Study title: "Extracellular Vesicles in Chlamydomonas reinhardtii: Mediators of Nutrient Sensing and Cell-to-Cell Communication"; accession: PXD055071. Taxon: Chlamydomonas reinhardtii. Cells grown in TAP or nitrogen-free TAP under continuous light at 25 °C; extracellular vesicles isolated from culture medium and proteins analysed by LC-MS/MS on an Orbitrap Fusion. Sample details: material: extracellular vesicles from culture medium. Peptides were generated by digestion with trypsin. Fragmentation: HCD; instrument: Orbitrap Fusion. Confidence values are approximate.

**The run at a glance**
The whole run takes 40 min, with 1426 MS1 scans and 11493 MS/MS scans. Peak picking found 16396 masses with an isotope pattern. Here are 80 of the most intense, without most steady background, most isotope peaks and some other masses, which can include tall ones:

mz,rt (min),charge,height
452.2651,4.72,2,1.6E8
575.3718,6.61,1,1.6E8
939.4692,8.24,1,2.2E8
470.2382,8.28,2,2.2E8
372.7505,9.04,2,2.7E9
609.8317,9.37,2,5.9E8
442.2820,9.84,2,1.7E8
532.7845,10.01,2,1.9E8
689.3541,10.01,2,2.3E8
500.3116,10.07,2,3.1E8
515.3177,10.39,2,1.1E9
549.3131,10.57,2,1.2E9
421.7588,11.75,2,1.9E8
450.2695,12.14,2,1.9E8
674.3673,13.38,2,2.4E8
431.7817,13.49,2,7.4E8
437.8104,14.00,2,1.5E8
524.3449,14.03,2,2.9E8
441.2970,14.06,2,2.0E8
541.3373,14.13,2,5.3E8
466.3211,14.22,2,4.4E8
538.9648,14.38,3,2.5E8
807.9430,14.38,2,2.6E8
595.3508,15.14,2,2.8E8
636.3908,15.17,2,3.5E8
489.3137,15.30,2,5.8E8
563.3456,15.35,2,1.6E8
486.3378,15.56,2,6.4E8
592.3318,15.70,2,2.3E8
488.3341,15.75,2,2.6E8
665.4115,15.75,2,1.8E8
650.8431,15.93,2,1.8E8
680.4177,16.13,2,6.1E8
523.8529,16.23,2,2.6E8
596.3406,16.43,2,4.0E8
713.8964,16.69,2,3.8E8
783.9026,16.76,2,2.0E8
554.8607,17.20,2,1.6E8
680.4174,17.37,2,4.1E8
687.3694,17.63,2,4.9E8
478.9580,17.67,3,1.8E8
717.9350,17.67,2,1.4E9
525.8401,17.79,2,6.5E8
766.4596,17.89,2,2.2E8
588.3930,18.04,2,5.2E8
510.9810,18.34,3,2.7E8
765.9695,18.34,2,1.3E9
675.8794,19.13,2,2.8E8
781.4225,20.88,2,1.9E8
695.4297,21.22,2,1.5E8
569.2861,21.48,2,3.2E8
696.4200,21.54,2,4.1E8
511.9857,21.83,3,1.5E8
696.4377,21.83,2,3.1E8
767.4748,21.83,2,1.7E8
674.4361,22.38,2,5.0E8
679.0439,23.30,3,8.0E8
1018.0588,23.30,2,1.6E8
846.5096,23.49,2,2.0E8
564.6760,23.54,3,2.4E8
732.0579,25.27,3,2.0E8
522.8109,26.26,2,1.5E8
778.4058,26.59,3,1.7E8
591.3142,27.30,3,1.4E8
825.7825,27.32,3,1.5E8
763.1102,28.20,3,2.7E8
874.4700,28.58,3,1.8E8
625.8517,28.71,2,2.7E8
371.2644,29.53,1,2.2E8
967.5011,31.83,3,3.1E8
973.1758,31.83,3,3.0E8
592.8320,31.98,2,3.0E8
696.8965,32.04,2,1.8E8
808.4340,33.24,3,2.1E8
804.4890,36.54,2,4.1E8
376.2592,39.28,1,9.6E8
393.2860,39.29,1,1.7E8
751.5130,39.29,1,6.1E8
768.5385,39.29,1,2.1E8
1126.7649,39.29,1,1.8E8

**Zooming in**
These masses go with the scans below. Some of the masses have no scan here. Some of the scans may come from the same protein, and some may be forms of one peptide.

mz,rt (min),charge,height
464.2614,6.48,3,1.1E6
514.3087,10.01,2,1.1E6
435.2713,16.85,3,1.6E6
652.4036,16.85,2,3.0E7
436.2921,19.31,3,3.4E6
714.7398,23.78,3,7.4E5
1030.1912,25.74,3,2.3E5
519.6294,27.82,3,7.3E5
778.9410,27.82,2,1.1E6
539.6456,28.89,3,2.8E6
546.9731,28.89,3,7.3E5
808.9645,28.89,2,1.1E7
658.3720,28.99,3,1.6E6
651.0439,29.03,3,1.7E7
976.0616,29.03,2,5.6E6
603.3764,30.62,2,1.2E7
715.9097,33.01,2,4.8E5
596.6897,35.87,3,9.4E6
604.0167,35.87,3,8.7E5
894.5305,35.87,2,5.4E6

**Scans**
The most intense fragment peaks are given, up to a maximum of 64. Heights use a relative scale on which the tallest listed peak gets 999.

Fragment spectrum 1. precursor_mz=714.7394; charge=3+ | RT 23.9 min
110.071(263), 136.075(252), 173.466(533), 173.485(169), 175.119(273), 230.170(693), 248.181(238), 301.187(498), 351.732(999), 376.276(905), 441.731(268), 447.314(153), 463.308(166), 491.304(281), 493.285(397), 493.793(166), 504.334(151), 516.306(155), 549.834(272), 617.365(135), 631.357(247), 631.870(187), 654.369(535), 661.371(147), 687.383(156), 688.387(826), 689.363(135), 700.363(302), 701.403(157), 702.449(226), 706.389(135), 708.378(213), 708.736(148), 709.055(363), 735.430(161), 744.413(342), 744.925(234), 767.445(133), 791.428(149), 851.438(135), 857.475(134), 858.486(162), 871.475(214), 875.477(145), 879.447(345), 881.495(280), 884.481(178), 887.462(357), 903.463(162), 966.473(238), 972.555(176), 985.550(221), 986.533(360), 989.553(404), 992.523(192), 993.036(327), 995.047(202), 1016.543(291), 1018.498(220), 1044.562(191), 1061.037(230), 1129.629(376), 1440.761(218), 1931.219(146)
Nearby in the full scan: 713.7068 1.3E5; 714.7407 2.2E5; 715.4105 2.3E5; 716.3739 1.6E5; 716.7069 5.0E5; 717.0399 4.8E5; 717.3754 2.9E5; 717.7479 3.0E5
Putative IDs:
#1 (tmt)-K(tmt)DPGELYNIYDK(tmt) 0.98
Fragment annotation:
  136.075 imm. Y
  230.170 tag ion
  351.732 b2++
  376.276 y1
  491.304 y2
  493.285 b5++
  549.834 b6++
  631.357 b7++
  654.369 y3
  688.387 b8++
  702.449 b2
  708.736 precursor-H2O+++
  709.055 precursor-NH3+++
  744.925 b9++
  767.445 y4
  881.495 y5
  1044.562 y6
  1440.761 y10

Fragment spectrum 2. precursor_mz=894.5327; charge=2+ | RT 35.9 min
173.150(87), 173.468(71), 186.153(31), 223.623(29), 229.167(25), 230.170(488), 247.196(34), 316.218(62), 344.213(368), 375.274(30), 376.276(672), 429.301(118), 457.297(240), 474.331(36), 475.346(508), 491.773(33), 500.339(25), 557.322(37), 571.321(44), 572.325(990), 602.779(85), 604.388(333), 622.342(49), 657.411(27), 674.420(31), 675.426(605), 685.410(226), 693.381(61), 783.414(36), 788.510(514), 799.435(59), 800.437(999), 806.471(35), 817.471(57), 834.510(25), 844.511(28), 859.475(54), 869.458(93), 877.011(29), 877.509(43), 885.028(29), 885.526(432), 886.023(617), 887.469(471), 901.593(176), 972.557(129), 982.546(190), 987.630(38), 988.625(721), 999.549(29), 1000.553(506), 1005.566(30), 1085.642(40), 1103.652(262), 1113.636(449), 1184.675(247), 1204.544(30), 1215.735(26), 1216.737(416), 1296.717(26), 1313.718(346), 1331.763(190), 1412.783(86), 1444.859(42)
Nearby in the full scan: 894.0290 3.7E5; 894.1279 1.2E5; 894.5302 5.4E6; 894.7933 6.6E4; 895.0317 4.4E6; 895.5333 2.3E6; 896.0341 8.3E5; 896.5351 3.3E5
Putative IDs:
#1 (tmt)-NLDLDSIIAEVK(tmt) 0.99
Fragment annotation:
  230.170 tag ion
  316.218 a1
  344.213 b1
  376.276 y1
  429.301 a2
  457.297 b2
  475.346 y2
  572.325 b3
  604.388 y3
  657.411 y4-H2O
  675.426 y4
  685.410 b4
  783.414 b5-NH3
  788.510 y5
  800.437 b5
  859.475 a6
  869.458 b6-H2O
  885.526 precursor-H2O++
  886.023 precursor-NH3++
  887.469 b6
  901.593 y6
  972.557 a7
  982.546 b7-H2O
  988.625 y7
  1000.553 b7
  1085.642 y8-H2O
  1103.652 y8
  1113.636 b8
  1184.675 b9
  1216.737 y9
  1313.718 b10
  1331.763 y10
  1412.783 b11
  1444.859 y11

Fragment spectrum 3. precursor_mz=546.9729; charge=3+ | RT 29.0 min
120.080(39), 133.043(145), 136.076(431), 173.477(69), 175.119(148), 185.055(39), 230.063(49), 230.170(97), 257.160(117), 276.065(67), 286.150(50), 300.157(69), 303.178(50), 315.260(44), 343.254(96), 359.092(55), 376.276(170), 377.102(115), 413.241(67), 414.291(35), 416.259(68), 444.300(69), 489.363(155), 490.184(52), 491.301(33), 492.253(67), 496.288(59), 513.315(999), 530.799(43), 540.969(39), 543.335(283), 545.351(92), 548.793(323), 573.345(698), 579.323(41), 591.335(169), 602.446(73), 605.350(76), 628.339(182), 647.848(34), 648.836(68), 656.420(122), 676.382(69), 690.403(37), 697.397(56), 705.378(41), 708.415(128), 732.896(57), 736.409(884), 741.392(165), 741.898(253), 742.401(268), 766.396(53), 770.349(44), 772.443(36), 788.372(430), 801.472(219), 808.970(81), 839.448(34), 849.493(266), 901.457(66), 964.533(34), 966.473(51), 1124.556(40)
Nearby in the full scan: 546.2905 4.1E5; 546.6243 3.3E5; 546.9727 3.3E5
Putative IDs:
#1 (tmt)-IAEIPVGEAYLGR with a sodium ion in place of a proton (+21.982 Da); the site is not settled 0.90
Fragment annotation:
  136.076 imm. Y
  175.119 y1
  230.170 tag ion
  315.260 a1
  343.254 b1
  414.291 b2
  492.253 y9++
  540.969 precursor-H2O+++
  543.335 b3
  548.793 y10++
  579.323 y5
  648.836 y12++
  656.420 b4
  770.349 y7-NH3
  966.473 y9-NH3

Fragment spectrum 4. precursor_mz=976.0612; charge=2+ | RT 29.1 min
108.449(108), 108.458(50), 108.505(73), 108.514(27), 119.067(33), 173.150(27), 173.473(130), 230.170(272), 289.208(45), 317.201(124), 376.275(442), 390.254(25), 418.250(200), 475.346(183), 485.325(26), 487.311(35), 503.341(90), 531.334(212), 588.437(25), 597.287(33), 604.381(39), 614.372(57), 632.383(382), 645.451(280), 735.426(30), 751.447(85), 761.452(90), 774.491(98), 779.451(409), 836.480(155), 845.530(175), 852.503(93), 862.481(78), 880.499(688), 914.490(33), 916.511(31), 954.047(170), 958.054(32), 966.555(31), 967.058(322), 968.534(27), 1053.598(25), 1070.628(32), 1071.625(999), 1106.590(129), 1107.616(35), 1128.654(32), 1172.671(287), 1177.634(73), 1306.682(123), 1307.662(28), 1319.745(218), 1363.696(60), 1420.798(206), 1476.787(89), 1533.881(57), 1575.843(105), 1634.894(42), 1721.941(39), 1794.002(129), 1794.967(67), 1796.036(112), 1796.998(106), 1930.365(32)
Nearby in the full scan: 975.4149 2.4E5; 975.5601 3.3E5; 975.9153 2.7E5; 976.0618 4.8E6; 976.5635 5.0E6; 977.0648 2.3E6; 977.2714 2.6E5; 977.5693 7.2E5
Putative IDs:
#1 (tmt)-STLTFTPEAEGLVK(tmt) 0.99
Fragment annotation:
  230.170 tag ion
  289.208 a1
  317.201 b1
  376.275 y1
  390.254 a2
  418.250 b2
  475.346 y2
  503.341 a3
  531.334 b3
  588.437 y3
  597.287 PEAEGL internal
  614.372 b4-H2O
  632.383 b4
  645.451 y4
  774.491 y5
  779.451 b5
  845.530 y6
  852.503 a6
  862.481 b6-H2O
  880.499 b6
  967.058 precursor-H2O++
  1071.625 y8
  1106.590 b8
  1172.671 y9
  1177.634 b9
  1306.682 b10
  1319.745 y10
  1363.696 b11
  1420.798 y11
  1476.787 b12
  1533.881 y12
  1575.843 b13

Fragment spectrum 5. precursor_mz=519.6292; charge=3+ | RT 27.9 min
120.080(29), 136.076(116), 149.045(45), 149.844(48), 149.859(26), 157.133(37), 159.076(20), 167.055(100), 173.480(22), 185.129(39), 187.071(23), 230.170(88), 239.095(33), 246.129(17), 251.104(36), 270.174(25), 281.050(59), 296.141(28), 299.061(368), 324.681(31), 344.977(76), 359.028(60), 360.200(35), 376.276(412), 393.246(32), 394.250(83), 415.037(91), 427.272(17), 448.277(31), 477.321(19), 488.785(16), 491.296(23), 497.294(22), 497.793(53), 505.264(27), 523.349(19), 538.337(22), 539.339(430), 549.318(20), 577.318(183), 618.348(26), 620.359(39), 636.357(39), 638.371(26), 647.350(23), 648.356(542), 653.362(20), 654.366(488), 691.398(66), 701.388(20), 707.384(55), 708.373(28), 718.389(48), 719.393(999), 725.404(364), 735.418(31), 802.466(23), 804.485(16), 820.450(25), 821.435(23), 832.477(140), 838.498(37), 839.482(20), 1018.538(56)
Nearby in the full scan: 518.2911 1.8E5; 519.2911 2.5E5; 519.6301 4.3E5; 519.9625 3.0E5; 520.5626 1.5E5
Putative IDs:
#1 (tmt)-AFEAALADYK(tmt) 0.99
Fragment annotation:
  120.080 imm. F
  136.076 imm. Y
  157.133 AL-CO internal
  159.076 AD-CO internal
  185.129 AL internal
  187.071 AD internal
  230.170 tag ion
  270.174 y2++
  376.276 y1
  448.277 b2
  539.339 y2
  549.318 a3
  577.318 b3
  620.359 a4
  636.357 y3-H2O
  648.356 b4
  654.366 y3
  691.398 a5
  701.388 b5-H2O
  708.373 y4-NH3
  719.393 b5
  725.404 y4
  804.485 a6
  832.477 b6
  1018.538 b8

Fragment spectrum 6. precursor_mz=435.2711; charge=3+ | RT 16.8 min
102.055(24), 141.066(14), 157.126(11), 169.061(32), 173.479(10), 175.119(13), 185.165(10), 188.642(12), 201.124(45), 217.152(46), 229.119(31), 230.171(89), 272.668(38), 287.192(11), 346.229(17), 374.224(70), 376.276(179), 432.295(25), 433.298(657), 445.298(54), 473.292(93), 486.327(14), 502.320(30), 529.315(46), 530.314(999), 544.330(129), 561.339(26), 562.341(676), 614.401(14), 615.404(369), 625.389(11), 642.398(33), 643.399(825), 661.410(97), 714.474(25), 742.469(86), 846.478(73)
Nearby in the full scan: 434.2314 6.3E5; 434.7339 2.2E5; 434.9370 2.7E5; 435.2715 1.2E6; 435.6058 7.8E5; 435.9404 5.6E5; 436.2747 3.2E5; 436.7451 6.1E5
Putative IDs:
#1 (tmt)-GSVGLVEGK(tmt) 0.99
Fragment annotation:
  102.055 imm. E
  188.642 y1++
  201.124 VE-CO internal
  217.152 y2++
  229.119 VE internal
  230.171 tag ion
  272.668 y3-H2O++
  287.192 b1
  346.229 a2
  374.224 b2
  376.276 y1
  433.298 y2
  445.298 a3
  473.292 b3
  502.320 a4
  530.314 b4
  544.330 y3-H2O
  562.341 y3
  615.404 a5
  625.389 b5-H2O
  643.399 b5
  661.410 y4
  714.474 a6
  742.469 b6

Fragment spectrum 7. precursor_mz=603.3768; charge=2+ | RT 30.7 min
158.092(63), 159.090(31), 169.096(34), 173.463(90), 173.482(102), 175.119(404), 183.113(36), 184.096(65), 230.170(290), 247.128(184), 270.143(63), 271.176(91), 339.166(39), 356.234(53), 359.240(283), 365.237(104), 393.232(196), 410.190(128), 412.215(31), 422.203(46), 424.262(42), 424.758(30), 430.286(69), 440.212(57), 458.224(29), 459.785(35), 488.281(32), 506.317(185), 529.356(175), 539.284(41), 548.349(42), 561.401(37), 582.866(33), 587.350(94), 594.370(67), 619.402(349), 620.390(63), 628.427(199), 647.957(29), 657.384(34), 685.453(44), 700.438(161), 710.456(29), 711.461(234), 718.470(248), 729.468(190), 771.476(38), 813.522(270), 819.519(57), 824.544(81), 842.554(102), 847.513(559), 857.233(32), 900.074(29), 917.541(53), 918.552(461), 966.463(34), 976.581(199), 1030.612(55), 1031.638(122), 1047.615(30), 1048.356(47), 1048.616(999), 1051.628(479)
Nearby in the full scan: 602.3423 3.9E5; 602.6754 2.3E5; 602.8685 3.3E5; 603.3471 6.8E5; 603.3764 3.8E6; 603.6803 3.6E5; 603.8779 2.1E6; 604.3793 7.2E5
Putative IDs:
#1 (tmt)-YLIVEALR 0.99
Fragment annotation:
  158.092 y1-NH3
  175.119 y1
  230.170 tag ion
  271.176 y2-NH3
  359.240 y3
  365.237 a1
  393.232 b1
  488.281 y4
  506.317 b2
  587.350 y5
  594.370 precursor-H2O++
  619.402 b3
  700.438 y6
  718.470 b4
  813.522 y7
  819.519 a5
  847.513 b5
  918.552 b6
  1031.638 b7

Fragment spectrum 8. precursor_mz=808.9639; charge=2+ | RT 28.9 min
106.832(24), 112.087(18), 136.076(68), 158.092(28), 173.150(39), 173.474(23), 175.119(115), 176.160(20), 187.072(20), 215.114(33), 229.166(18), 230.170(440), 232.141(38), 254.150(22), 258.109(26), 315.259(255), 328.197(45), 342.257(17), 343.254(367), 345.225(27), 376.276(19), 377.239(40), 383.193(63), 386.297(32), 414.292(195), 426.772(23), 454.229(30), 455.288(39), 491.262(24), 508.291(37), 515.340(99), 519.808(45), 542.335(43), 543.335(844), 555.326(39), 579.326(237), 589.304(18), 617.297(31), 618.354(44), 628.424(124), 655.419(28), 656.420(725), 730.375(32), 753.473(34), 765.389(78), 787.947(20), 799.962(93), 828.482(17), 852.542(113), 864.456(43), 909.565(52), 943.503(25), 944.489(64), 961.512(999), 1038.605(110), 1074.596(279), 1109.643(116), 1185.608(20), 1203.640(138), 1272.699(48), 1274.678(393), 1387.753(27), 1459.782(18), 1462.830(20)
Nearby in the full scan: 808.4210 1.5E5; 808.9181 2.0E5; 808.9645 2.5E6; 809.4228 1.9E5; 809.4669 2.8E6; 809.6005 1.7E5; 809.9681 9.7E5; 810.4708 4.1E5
Relative to scan 3, this peptide measures about 21.98 Da lighter. Recurring here: that scan's b1, b2, b3, b4, y1 and y5.
Putative IDs:
#1 (tmt)-IAEIPVGEAYLGR 0.99
Fragment annotation:
  112.087 imm. R-NH3
  136.076 imm. Y
  158.092 y1-NH3
  175.119 y1
  187.072 GE internal
  215.114 y2-NH3
  230.170 tag ion
  232.141 y2
  254.150 PVG internal
  258.109 GEA internal
  315.259 a1
  328.197 y3-NH3
  343.254 b1
  345.225 y3
  383.193 PVGE internal
  386.297 a2
  414.292 b2
  454.229 PVGEA internal
  491.262 y4-NH3
  508.291 y4
  515.340 a3
  543.335 b3
  579.326 y5
  617.297 PVGEAY internal
  628.424 a4
  656.420 b4
  753.473 b5
  765.389 y7
  799.962 precursor-H2O++
  852.542 b6
  864.456 y8
  909.565 b7
  943.503 y9-H2O
  944.489 y9-NH3
  961.512 y9
  1038.605 b8
  1074.596 y10
  1109.643 b9
  1203.640 y11
  1272.699 b10
  1274.678 y12

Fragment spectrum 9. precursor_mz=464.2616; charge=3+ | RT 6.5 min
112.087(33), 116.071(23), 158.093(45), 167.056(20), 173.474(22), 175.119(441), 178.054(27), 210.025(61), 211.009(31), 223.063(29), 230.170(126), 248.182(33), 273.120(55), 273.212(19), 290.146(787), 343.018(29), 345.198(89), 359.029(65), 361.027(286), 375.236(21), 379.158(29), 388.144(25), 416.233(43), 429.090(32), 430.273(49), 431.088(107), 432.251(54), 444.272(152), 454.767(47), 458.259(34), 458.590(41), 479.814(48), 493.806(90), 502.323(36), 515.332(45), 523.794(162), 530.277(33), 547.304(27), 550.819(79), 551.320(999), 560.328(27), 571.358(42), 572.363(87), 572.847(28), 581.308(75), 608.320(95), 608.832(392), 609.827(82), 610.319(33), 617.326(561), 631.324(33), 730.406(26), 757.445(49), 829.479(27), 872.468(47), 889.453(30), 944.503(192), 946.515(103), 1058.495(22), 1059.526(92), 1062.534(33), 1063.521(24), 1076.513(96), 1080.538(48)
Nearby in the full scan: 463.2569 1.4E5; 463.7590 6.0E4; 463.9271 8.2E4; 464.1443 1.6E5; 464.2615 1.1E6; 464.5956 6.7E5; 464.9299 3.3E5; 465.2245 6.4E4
Putative IDs:
#1 (tmt)-DANK(tmt)VDDR 0.95
Fragment annotation:
  112.087 imm. R-NH3
  158.093 y1-NH3
  175.119 y1
  230.170 tag ion
  273.120 y2-NH3
  290.146 y2
  345.198 b1
  388.144 y3-NH3
  416.233 b2
  444.272 b4++
  458.259 precursor-H2O+++
  458.590 precursor-NH3+++
  493.806 b5++
  523.794 y7++
  530.277 b3
  551.320 b6++
  572.363 K(tmt)VD internal
  608.832 b7++

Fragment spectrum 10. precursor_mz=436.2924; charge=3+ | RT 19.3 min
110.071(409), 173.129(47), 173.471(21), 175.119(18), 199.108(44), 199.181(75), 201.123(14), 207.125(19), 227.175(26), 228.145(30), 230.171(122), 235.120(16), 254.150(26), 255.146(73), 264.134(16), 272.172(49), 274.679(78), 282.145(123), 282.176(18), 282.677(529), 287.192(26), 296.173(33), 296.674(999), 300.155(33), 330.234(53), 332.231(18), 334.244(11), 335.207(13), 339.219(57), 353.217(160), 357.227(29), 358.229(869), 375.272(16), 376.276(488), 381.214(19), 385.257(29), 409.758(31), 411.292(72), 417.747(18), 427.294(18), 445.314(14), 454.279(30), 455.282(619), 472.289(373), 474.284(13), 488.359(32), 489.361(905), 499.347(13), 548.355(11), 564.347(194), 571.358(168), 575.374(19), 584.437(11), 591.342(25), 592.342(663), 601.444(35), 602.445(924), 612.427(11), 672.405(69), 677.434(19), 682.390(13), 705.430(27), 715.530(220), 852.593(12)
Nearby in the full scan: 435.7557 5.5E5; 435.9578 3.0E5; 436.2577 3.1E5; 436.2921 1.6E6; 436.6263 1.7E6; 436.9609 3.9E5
Putative IDs:
#1 (tmt)-GAPHIILK(tmt) 0.99
Fragment annotation:
  110.071 imm. H
  199.181 II-CO internal
  207.125 PH-CO internal
  227.175 II internal
  230.171 tag ion
  235.120 PH internal
  287.192 b1
  296.674 b4++
  330.234 a2
  353.217 b5++
  358.229 b2
  376.276 y1
  409.758 b6++
  455.282 b3
  489.361 y2
  564.347 a4
  584.437 y3-H2O
  592.342 b4
  602.445 y3
  677.434 a5
  705.430 b5
  715.530 y4
  852.593 y5

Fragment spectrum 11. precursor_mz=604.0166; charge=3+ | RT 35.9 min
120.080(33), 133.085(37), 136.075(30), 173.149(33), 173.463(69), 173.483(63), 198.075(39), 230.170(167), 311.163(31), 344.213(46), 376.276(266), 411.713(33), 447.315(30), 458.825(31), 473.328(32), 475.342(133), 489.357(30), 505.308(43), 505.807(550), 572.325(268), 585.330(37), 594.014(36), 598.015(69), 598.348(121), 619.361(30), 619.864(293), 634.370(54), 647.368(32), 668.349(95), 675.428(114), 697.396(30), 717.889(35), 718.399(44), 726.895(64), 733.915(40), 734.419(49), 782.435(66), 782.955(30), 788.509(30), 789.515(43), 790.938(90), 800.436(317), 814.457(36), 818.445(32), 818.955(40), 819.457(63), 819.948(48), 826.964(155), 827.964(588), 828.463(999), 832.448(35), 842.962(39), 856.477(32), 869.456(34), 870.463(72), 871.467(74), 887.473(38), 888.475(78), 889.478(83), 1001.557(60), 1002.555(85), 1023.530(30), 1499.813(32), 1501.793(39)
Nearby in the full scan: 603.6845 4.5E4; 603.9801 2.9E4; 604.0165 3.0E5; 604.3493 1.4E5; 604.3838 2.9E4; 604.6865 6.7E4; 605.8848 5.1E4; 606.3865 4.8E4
Putative IDs: not identified

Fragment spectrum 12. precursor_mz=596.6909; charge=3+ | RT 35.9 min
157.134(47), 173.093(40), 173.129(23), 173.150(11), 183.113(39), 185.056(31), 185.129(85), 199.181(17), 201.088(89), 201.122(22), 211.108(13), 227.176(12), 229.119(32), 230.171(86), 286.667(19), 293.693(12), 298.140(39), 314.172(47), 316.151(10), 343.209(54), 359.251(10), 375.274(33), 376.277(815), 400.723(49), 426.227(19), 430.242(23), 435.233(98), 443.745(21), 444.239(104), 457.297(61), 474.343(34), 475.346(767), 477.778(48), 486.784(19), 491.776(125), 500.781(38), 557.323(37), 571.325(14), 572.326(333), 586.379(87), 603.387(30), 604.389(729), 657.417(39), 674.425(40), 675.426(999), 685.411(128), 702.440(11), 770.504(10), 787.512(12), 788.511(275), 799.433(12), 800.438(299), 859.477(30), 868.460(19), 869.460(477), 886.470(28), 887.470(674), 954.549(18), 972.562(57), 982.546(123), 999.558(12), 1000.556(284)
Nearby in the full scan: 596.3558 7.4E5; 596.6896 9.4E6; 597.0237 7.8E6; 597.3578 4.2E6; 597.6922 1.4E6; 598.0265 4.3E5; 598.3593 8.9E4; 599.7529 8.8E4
The same neutral mass as scan 2, in a different charge state and at about the same time. Shared peaks include that scan's b5, b6, b7, y1, y2, y3, y4 and y5.
Putative IDs:
#1 (tmt)-NLDLDSIIAEVK(tmt) 0.99
Fragment annotation:
  157.134 IA-CO internal
  173.093 AE-CO internal
  173.129 SI-CO internal
  183.113 SI-H2O internal
  185.129 IA internal
  199.181 II-CO internal
  201.088 AE internal
  201.122 SI internal
  227.176 II internal
  229.119 LD internal
  230.171 tag ion
  293.693 y3-H2O++
  298.140 LDS-H2O internal
  314.172 IAE internal
  316.151 LDS internal
  359.251 y1-NH3
  376.277 y1
  457.297 b2
  475.346 y2
  572.326 b3
  586.379 y3-H2O
  604.389 y3
  657.417 y4-H2O
  675.426 y4
  685.411 b4
  770.504 y5-H2O
  788.511 y5
  800.438 b5
  859.477 a6
  869.460 b6-H2O
  887.470 b6
  972.562 a7
  982.546 b7-H2O
  1000.556 b7

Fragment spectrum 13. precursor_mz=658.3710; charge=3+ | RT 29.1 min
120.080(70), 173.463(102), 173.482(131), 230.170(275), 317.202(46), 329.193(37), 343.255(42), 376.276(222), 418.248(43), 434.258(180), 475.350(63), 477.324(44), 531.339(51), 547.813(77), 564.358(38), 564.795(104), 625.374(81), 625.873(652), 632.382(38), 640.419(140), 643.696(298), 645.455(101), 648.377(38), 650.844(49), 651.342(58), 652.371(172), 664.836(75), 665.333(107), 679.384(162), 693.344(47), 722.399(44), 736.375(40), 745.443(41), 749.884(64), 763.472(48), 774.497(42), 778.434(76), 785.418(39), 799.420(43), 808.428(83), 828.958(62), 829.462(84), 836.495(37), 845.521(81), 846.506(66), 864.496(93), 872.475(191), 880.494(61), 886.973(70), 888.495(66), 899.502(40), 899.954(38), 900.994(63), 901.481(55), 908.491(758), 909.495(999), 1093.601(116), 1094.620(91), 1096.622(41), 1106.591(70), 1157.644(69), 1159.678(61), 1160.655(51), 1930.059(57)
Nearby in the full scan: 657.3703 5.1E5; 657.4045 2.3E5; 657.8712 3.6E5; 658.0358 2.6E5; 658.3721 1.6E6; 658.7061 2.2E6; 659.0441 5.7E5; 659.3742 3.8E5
Compared with scan 4, the neutral mass is about 21.98 Da heavier. Shared peaks include that scan's b2, b3, b4, b6, b8, y1, y2 and y4. Shifted by that mass: that scan's y8 to 1093.601.
Putative IDs:
#1 (tmt)-STLTFTPEAEGLVK(tmt) with a sodium ion in place of a proton (+21.982 Da) (unlocalised) 0.90
Fragment annotation:
  120.080 imm. F
  230.170 tag ion
  317.202 b1
  376.276 y1
  418.248 b2
  434.258 y6++
  475.350 y2
  531.339 b3
  632.382 b4
  645.455 y4
  652.371 precursor-H2O+++
  778.434 y12++
  828.958 y13++
  829.462 y13++ isotope
  880.494 b6
  1093.601 y8
  1106.591 b8

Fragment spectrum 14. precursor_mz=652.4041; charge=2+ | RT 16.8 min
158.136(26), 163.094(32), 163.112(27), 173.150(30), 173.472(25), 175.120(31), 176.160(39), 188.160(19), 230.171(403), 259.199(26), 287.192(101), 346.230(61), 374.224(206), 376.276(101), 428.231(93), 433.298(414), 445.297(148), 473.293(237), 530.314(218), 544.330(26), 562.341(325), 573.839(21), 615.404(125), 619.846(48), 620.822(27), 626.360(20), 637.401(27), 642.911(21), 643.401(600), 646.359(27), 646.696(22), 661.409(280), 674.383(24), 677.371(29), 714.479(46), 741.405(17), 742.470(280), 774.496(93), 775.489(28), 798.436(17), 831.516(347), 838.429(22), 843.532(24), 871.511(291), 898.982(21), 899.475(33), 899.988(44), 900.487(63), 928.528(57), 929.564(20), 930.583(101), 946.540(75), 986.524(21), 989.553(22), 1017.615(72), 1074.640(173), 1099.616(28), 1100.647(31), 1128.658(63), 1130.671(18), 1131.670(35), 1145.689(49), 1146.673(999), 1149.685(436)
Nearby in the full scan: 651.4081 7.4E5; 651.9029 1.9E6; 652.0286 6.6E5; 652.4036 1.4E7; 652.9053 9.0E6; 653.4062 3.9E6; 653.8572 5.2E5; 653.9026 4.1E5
The same neutral mass as scan 6, at another charge and at about the same time. Recurring here: scan 6's b3, b4, b5, b6, y1, y2, y3 and y4.
Putative IDs:
#1 (tmt)-GSVGLVEGK(tmt) 0.99
Fragment annotation:
  230.171 tag ion
  259.199 a1
  287.192 b1
  346.230 a2
  374.224 b2
  376.276 y1
  433.298 y2
  445.297 a3
  473.293 b3
  530.314 b4
  544.330 y3-H2O
  562.341 y3
  615.404 a5
  643.401 b5
  661.409 y4
  742.470 b6
  774.496 y5
  831.516 y6
  871.511 b7
  928.528 b8
  930.583 y7
  1017.615 y8

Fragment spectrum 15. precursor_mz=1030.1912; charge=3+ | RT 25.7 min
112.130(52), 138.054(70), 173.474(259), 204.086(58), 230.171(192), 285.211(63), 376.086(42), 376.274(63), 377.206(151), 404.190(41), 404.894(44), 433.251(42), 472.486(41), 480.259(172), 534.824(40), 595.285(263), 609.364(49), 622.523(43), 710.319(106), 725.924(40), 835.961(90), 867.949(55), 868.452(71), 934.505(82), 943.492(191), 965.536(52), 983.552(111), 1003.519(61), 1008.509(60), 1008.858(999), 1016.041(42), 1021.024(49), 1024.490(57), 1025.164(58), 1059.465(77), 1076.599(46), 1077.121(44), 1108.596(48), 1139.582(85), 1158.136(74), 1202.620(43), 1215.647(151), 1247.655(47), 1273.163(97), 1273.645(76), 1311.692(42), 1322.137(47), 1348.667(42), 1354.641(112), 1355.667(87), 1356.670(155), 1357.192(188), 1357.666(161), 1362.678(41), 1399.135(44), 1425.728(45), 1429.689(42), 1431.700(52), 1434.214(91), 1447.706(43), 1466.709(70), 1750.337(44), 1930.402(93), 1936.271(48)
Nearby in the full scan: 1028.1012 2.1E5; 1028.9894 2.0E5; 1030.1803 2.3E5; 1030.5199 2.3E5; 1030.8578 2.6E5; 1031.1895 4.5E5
Putative IDs:
#1 (tmt)-M(ox)PAQGTLSGDSSK(tmt)PVVWYN(deam)DASFR 0.80
Fragment annotation:
  230.171 tag ion
  377.206 b1
  480.259 y4
  595.285 y5
  710.319 y6
  867.949 b13++
  868.452 b13++ isotope
  943.492 y14++
  1008.858 precursor-CH4SO+++
  1059.465 y8
  1108.596 b17++
  1247.655 b19++
  1354.641 y11
  1356.670 y23++

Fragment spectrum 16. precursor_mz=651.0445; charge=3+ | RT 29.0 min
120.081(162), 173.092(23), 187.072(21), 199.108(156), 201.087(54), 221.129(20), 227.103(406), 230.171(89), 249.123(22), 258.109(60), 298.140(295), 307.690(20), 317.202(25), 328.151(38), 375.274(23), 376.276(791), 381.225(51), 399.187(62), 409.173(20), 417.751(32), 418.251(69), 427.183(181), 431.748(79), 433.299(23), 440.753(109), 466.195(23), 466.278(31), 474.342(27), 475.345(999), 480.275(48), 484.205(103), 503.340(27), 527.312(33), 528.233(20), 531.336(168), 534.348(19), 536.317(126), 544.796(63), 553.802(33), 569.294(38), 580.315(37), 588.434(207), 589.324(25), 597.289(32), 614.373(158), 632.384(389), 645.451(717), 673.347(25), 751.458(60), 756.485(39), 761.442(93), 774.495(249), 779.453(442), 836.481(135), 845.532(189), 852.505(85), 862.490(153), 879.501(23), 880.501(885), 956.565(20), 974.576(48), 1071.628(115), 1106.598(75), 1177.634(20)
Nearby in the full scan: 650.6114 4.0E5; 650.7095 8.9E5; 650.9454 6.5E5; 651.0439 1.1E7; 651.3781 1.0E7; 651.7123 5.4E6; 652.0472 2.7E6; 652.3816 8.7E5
Same neutral mass as scan 4, at another charge and at about the same time. Shared peaks include that scan's b9, y1, y2, y3, y4, y5, y6 and y8.
Putative IDs:
#1 (tmt)-STLTFTPEAEGLVK(tmt) 0.99
Fragment annotation:
  120.081 imm. F
  173.092 EA-CO internal
  187.072 EG internal
  199.108 TP internal
  201.087 EA internal
  221.129 TF-CO internal
  227.103 PE internal
  230.171 tag ion
  249.123 TF internal
  258.109 AEG internal
  298.140 PEA internal
  317.202 b1
  328.151 TPE internal
  376.276 y1
  399.187 TPEA internal
  418.251 b2
  427.183 PEAE internal
  475.345 y2
  484.205 PEAEG internal
  503.340 a3
  527.312 y8-H2O++
  531.336 b3
  536.317 y8++
  588.434 y3
  597.289 PEAEGL internal
  614.373 b4-H2O
  632.384 b4
  645.451 y4
  751.458 a5
  756.485 y5-H2O
  761.442 b5-H2O
  774.495 y5
  779.453 b5
  845.532 y6
  852.505 a6
  862.490 b6-H2O
  880.501 b6
  956.565 y7-H2O
  974.576 y7
  1071.628 y8
  1106.598 b8
  1177.634 b9

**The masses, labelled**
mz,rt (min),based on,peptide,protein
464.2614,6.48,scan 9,(tmt)-DANK(tmt)VDDR,Plasma membrane ATPase (A8IFK0)
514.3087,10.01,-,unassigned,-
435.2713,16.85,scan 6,(tmt)-GSVGLVEGK(tmt),Plasma membrane ATPase (A8IFK0)
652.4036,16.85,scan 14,(tmt)-GSVGLVEGK(tmt),Plasma membrane ATPase (A8IFK0)
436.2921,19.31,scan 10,(tmt)-GAPHIILK(tmt),Plasma membrane ATPase (A8IFK0)
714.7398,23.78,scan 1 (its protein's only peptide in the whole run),(tmt)-K(tmt)DPGELYNIYDK(tmt),AS (rests on one peptide)
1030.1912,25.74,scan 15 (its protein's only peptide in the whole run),(tmt)-M(ox)PAQGTLSGDSSK(tmt)PVVWYN(deam)DASFR (uncertain),"Pherophorin domain-containing protein (A0A2K3DGV5), if the peptide is right (rests on one peptide)"
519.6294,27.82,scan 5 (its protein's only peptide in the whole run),(tmt)-AFEAALADYK(tmt),VHS domain-containing protein (A0A2K3DR27) (rests on one peptide)
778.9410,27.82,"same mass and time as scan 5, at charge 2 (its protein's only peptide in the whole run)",(tmt)-AFEAALADYK(tmt),VHS domain-containing protein (A0A2K3DR27) (rests on one peptide)
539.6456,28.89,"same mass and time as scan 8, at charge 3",(tmt)-IAEIPVGEAYLGR,atpA
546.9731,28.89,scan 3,(tmt)-IAEIPVGEAYLGR with a sodium ion in place of a proton (+21.982 Da) (unlocalised),atpA
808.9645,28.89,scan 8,(tmt)-IAEIPVGEAYLGR,atpA
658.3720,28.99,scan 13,"(tmt)-STLTFTPEAEGLVK(tmt) and a sodium ion in place of a proton (+21.982 Da), position not fixed by the fragments",atpA
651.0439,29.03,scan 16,(tmt)-STLTFTPEAEGLVK(tmt),atpA
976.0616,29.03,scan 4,(tmt)-STLTFTPEAEGLVK(tmt),atpA
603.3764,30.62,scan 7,(tmt)-YLIVEALR,Plasma membrane ATPase (A8IFK0)
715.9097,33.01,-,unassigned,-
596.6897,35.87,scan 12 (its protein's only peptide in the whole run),(tmt)-NLDLDSIIAEVK(tmt),"KRT2 of Homo sapiens (or a close relative), a contaminant (rests on one peptide)"
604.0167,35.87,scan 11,unassigned,-
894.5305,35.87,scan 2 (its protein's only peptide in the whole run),(tmt)-NLDLDSIIAEVK(tmt),"KRT2 of Homo sapiens (or a close relative), a contaminant (rests on one peptide)"

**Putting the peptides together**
- Scans 3, 4, 8, 13 and 16: 2 peptides of ATP synthase subunit alpha, chloroplastic (atpA, P26526). These scans cover residues 95-107 and 478-491 of its 508 residues.
- Scans 6, 7, 9, 10 and 14: 4 peptides of Plasma membrane ATPase (CHLRE_03g164600v5, A8IFK0). These scans cover residues 417-424, 559-566, 934-941 and 948-956 of its 1081 residues.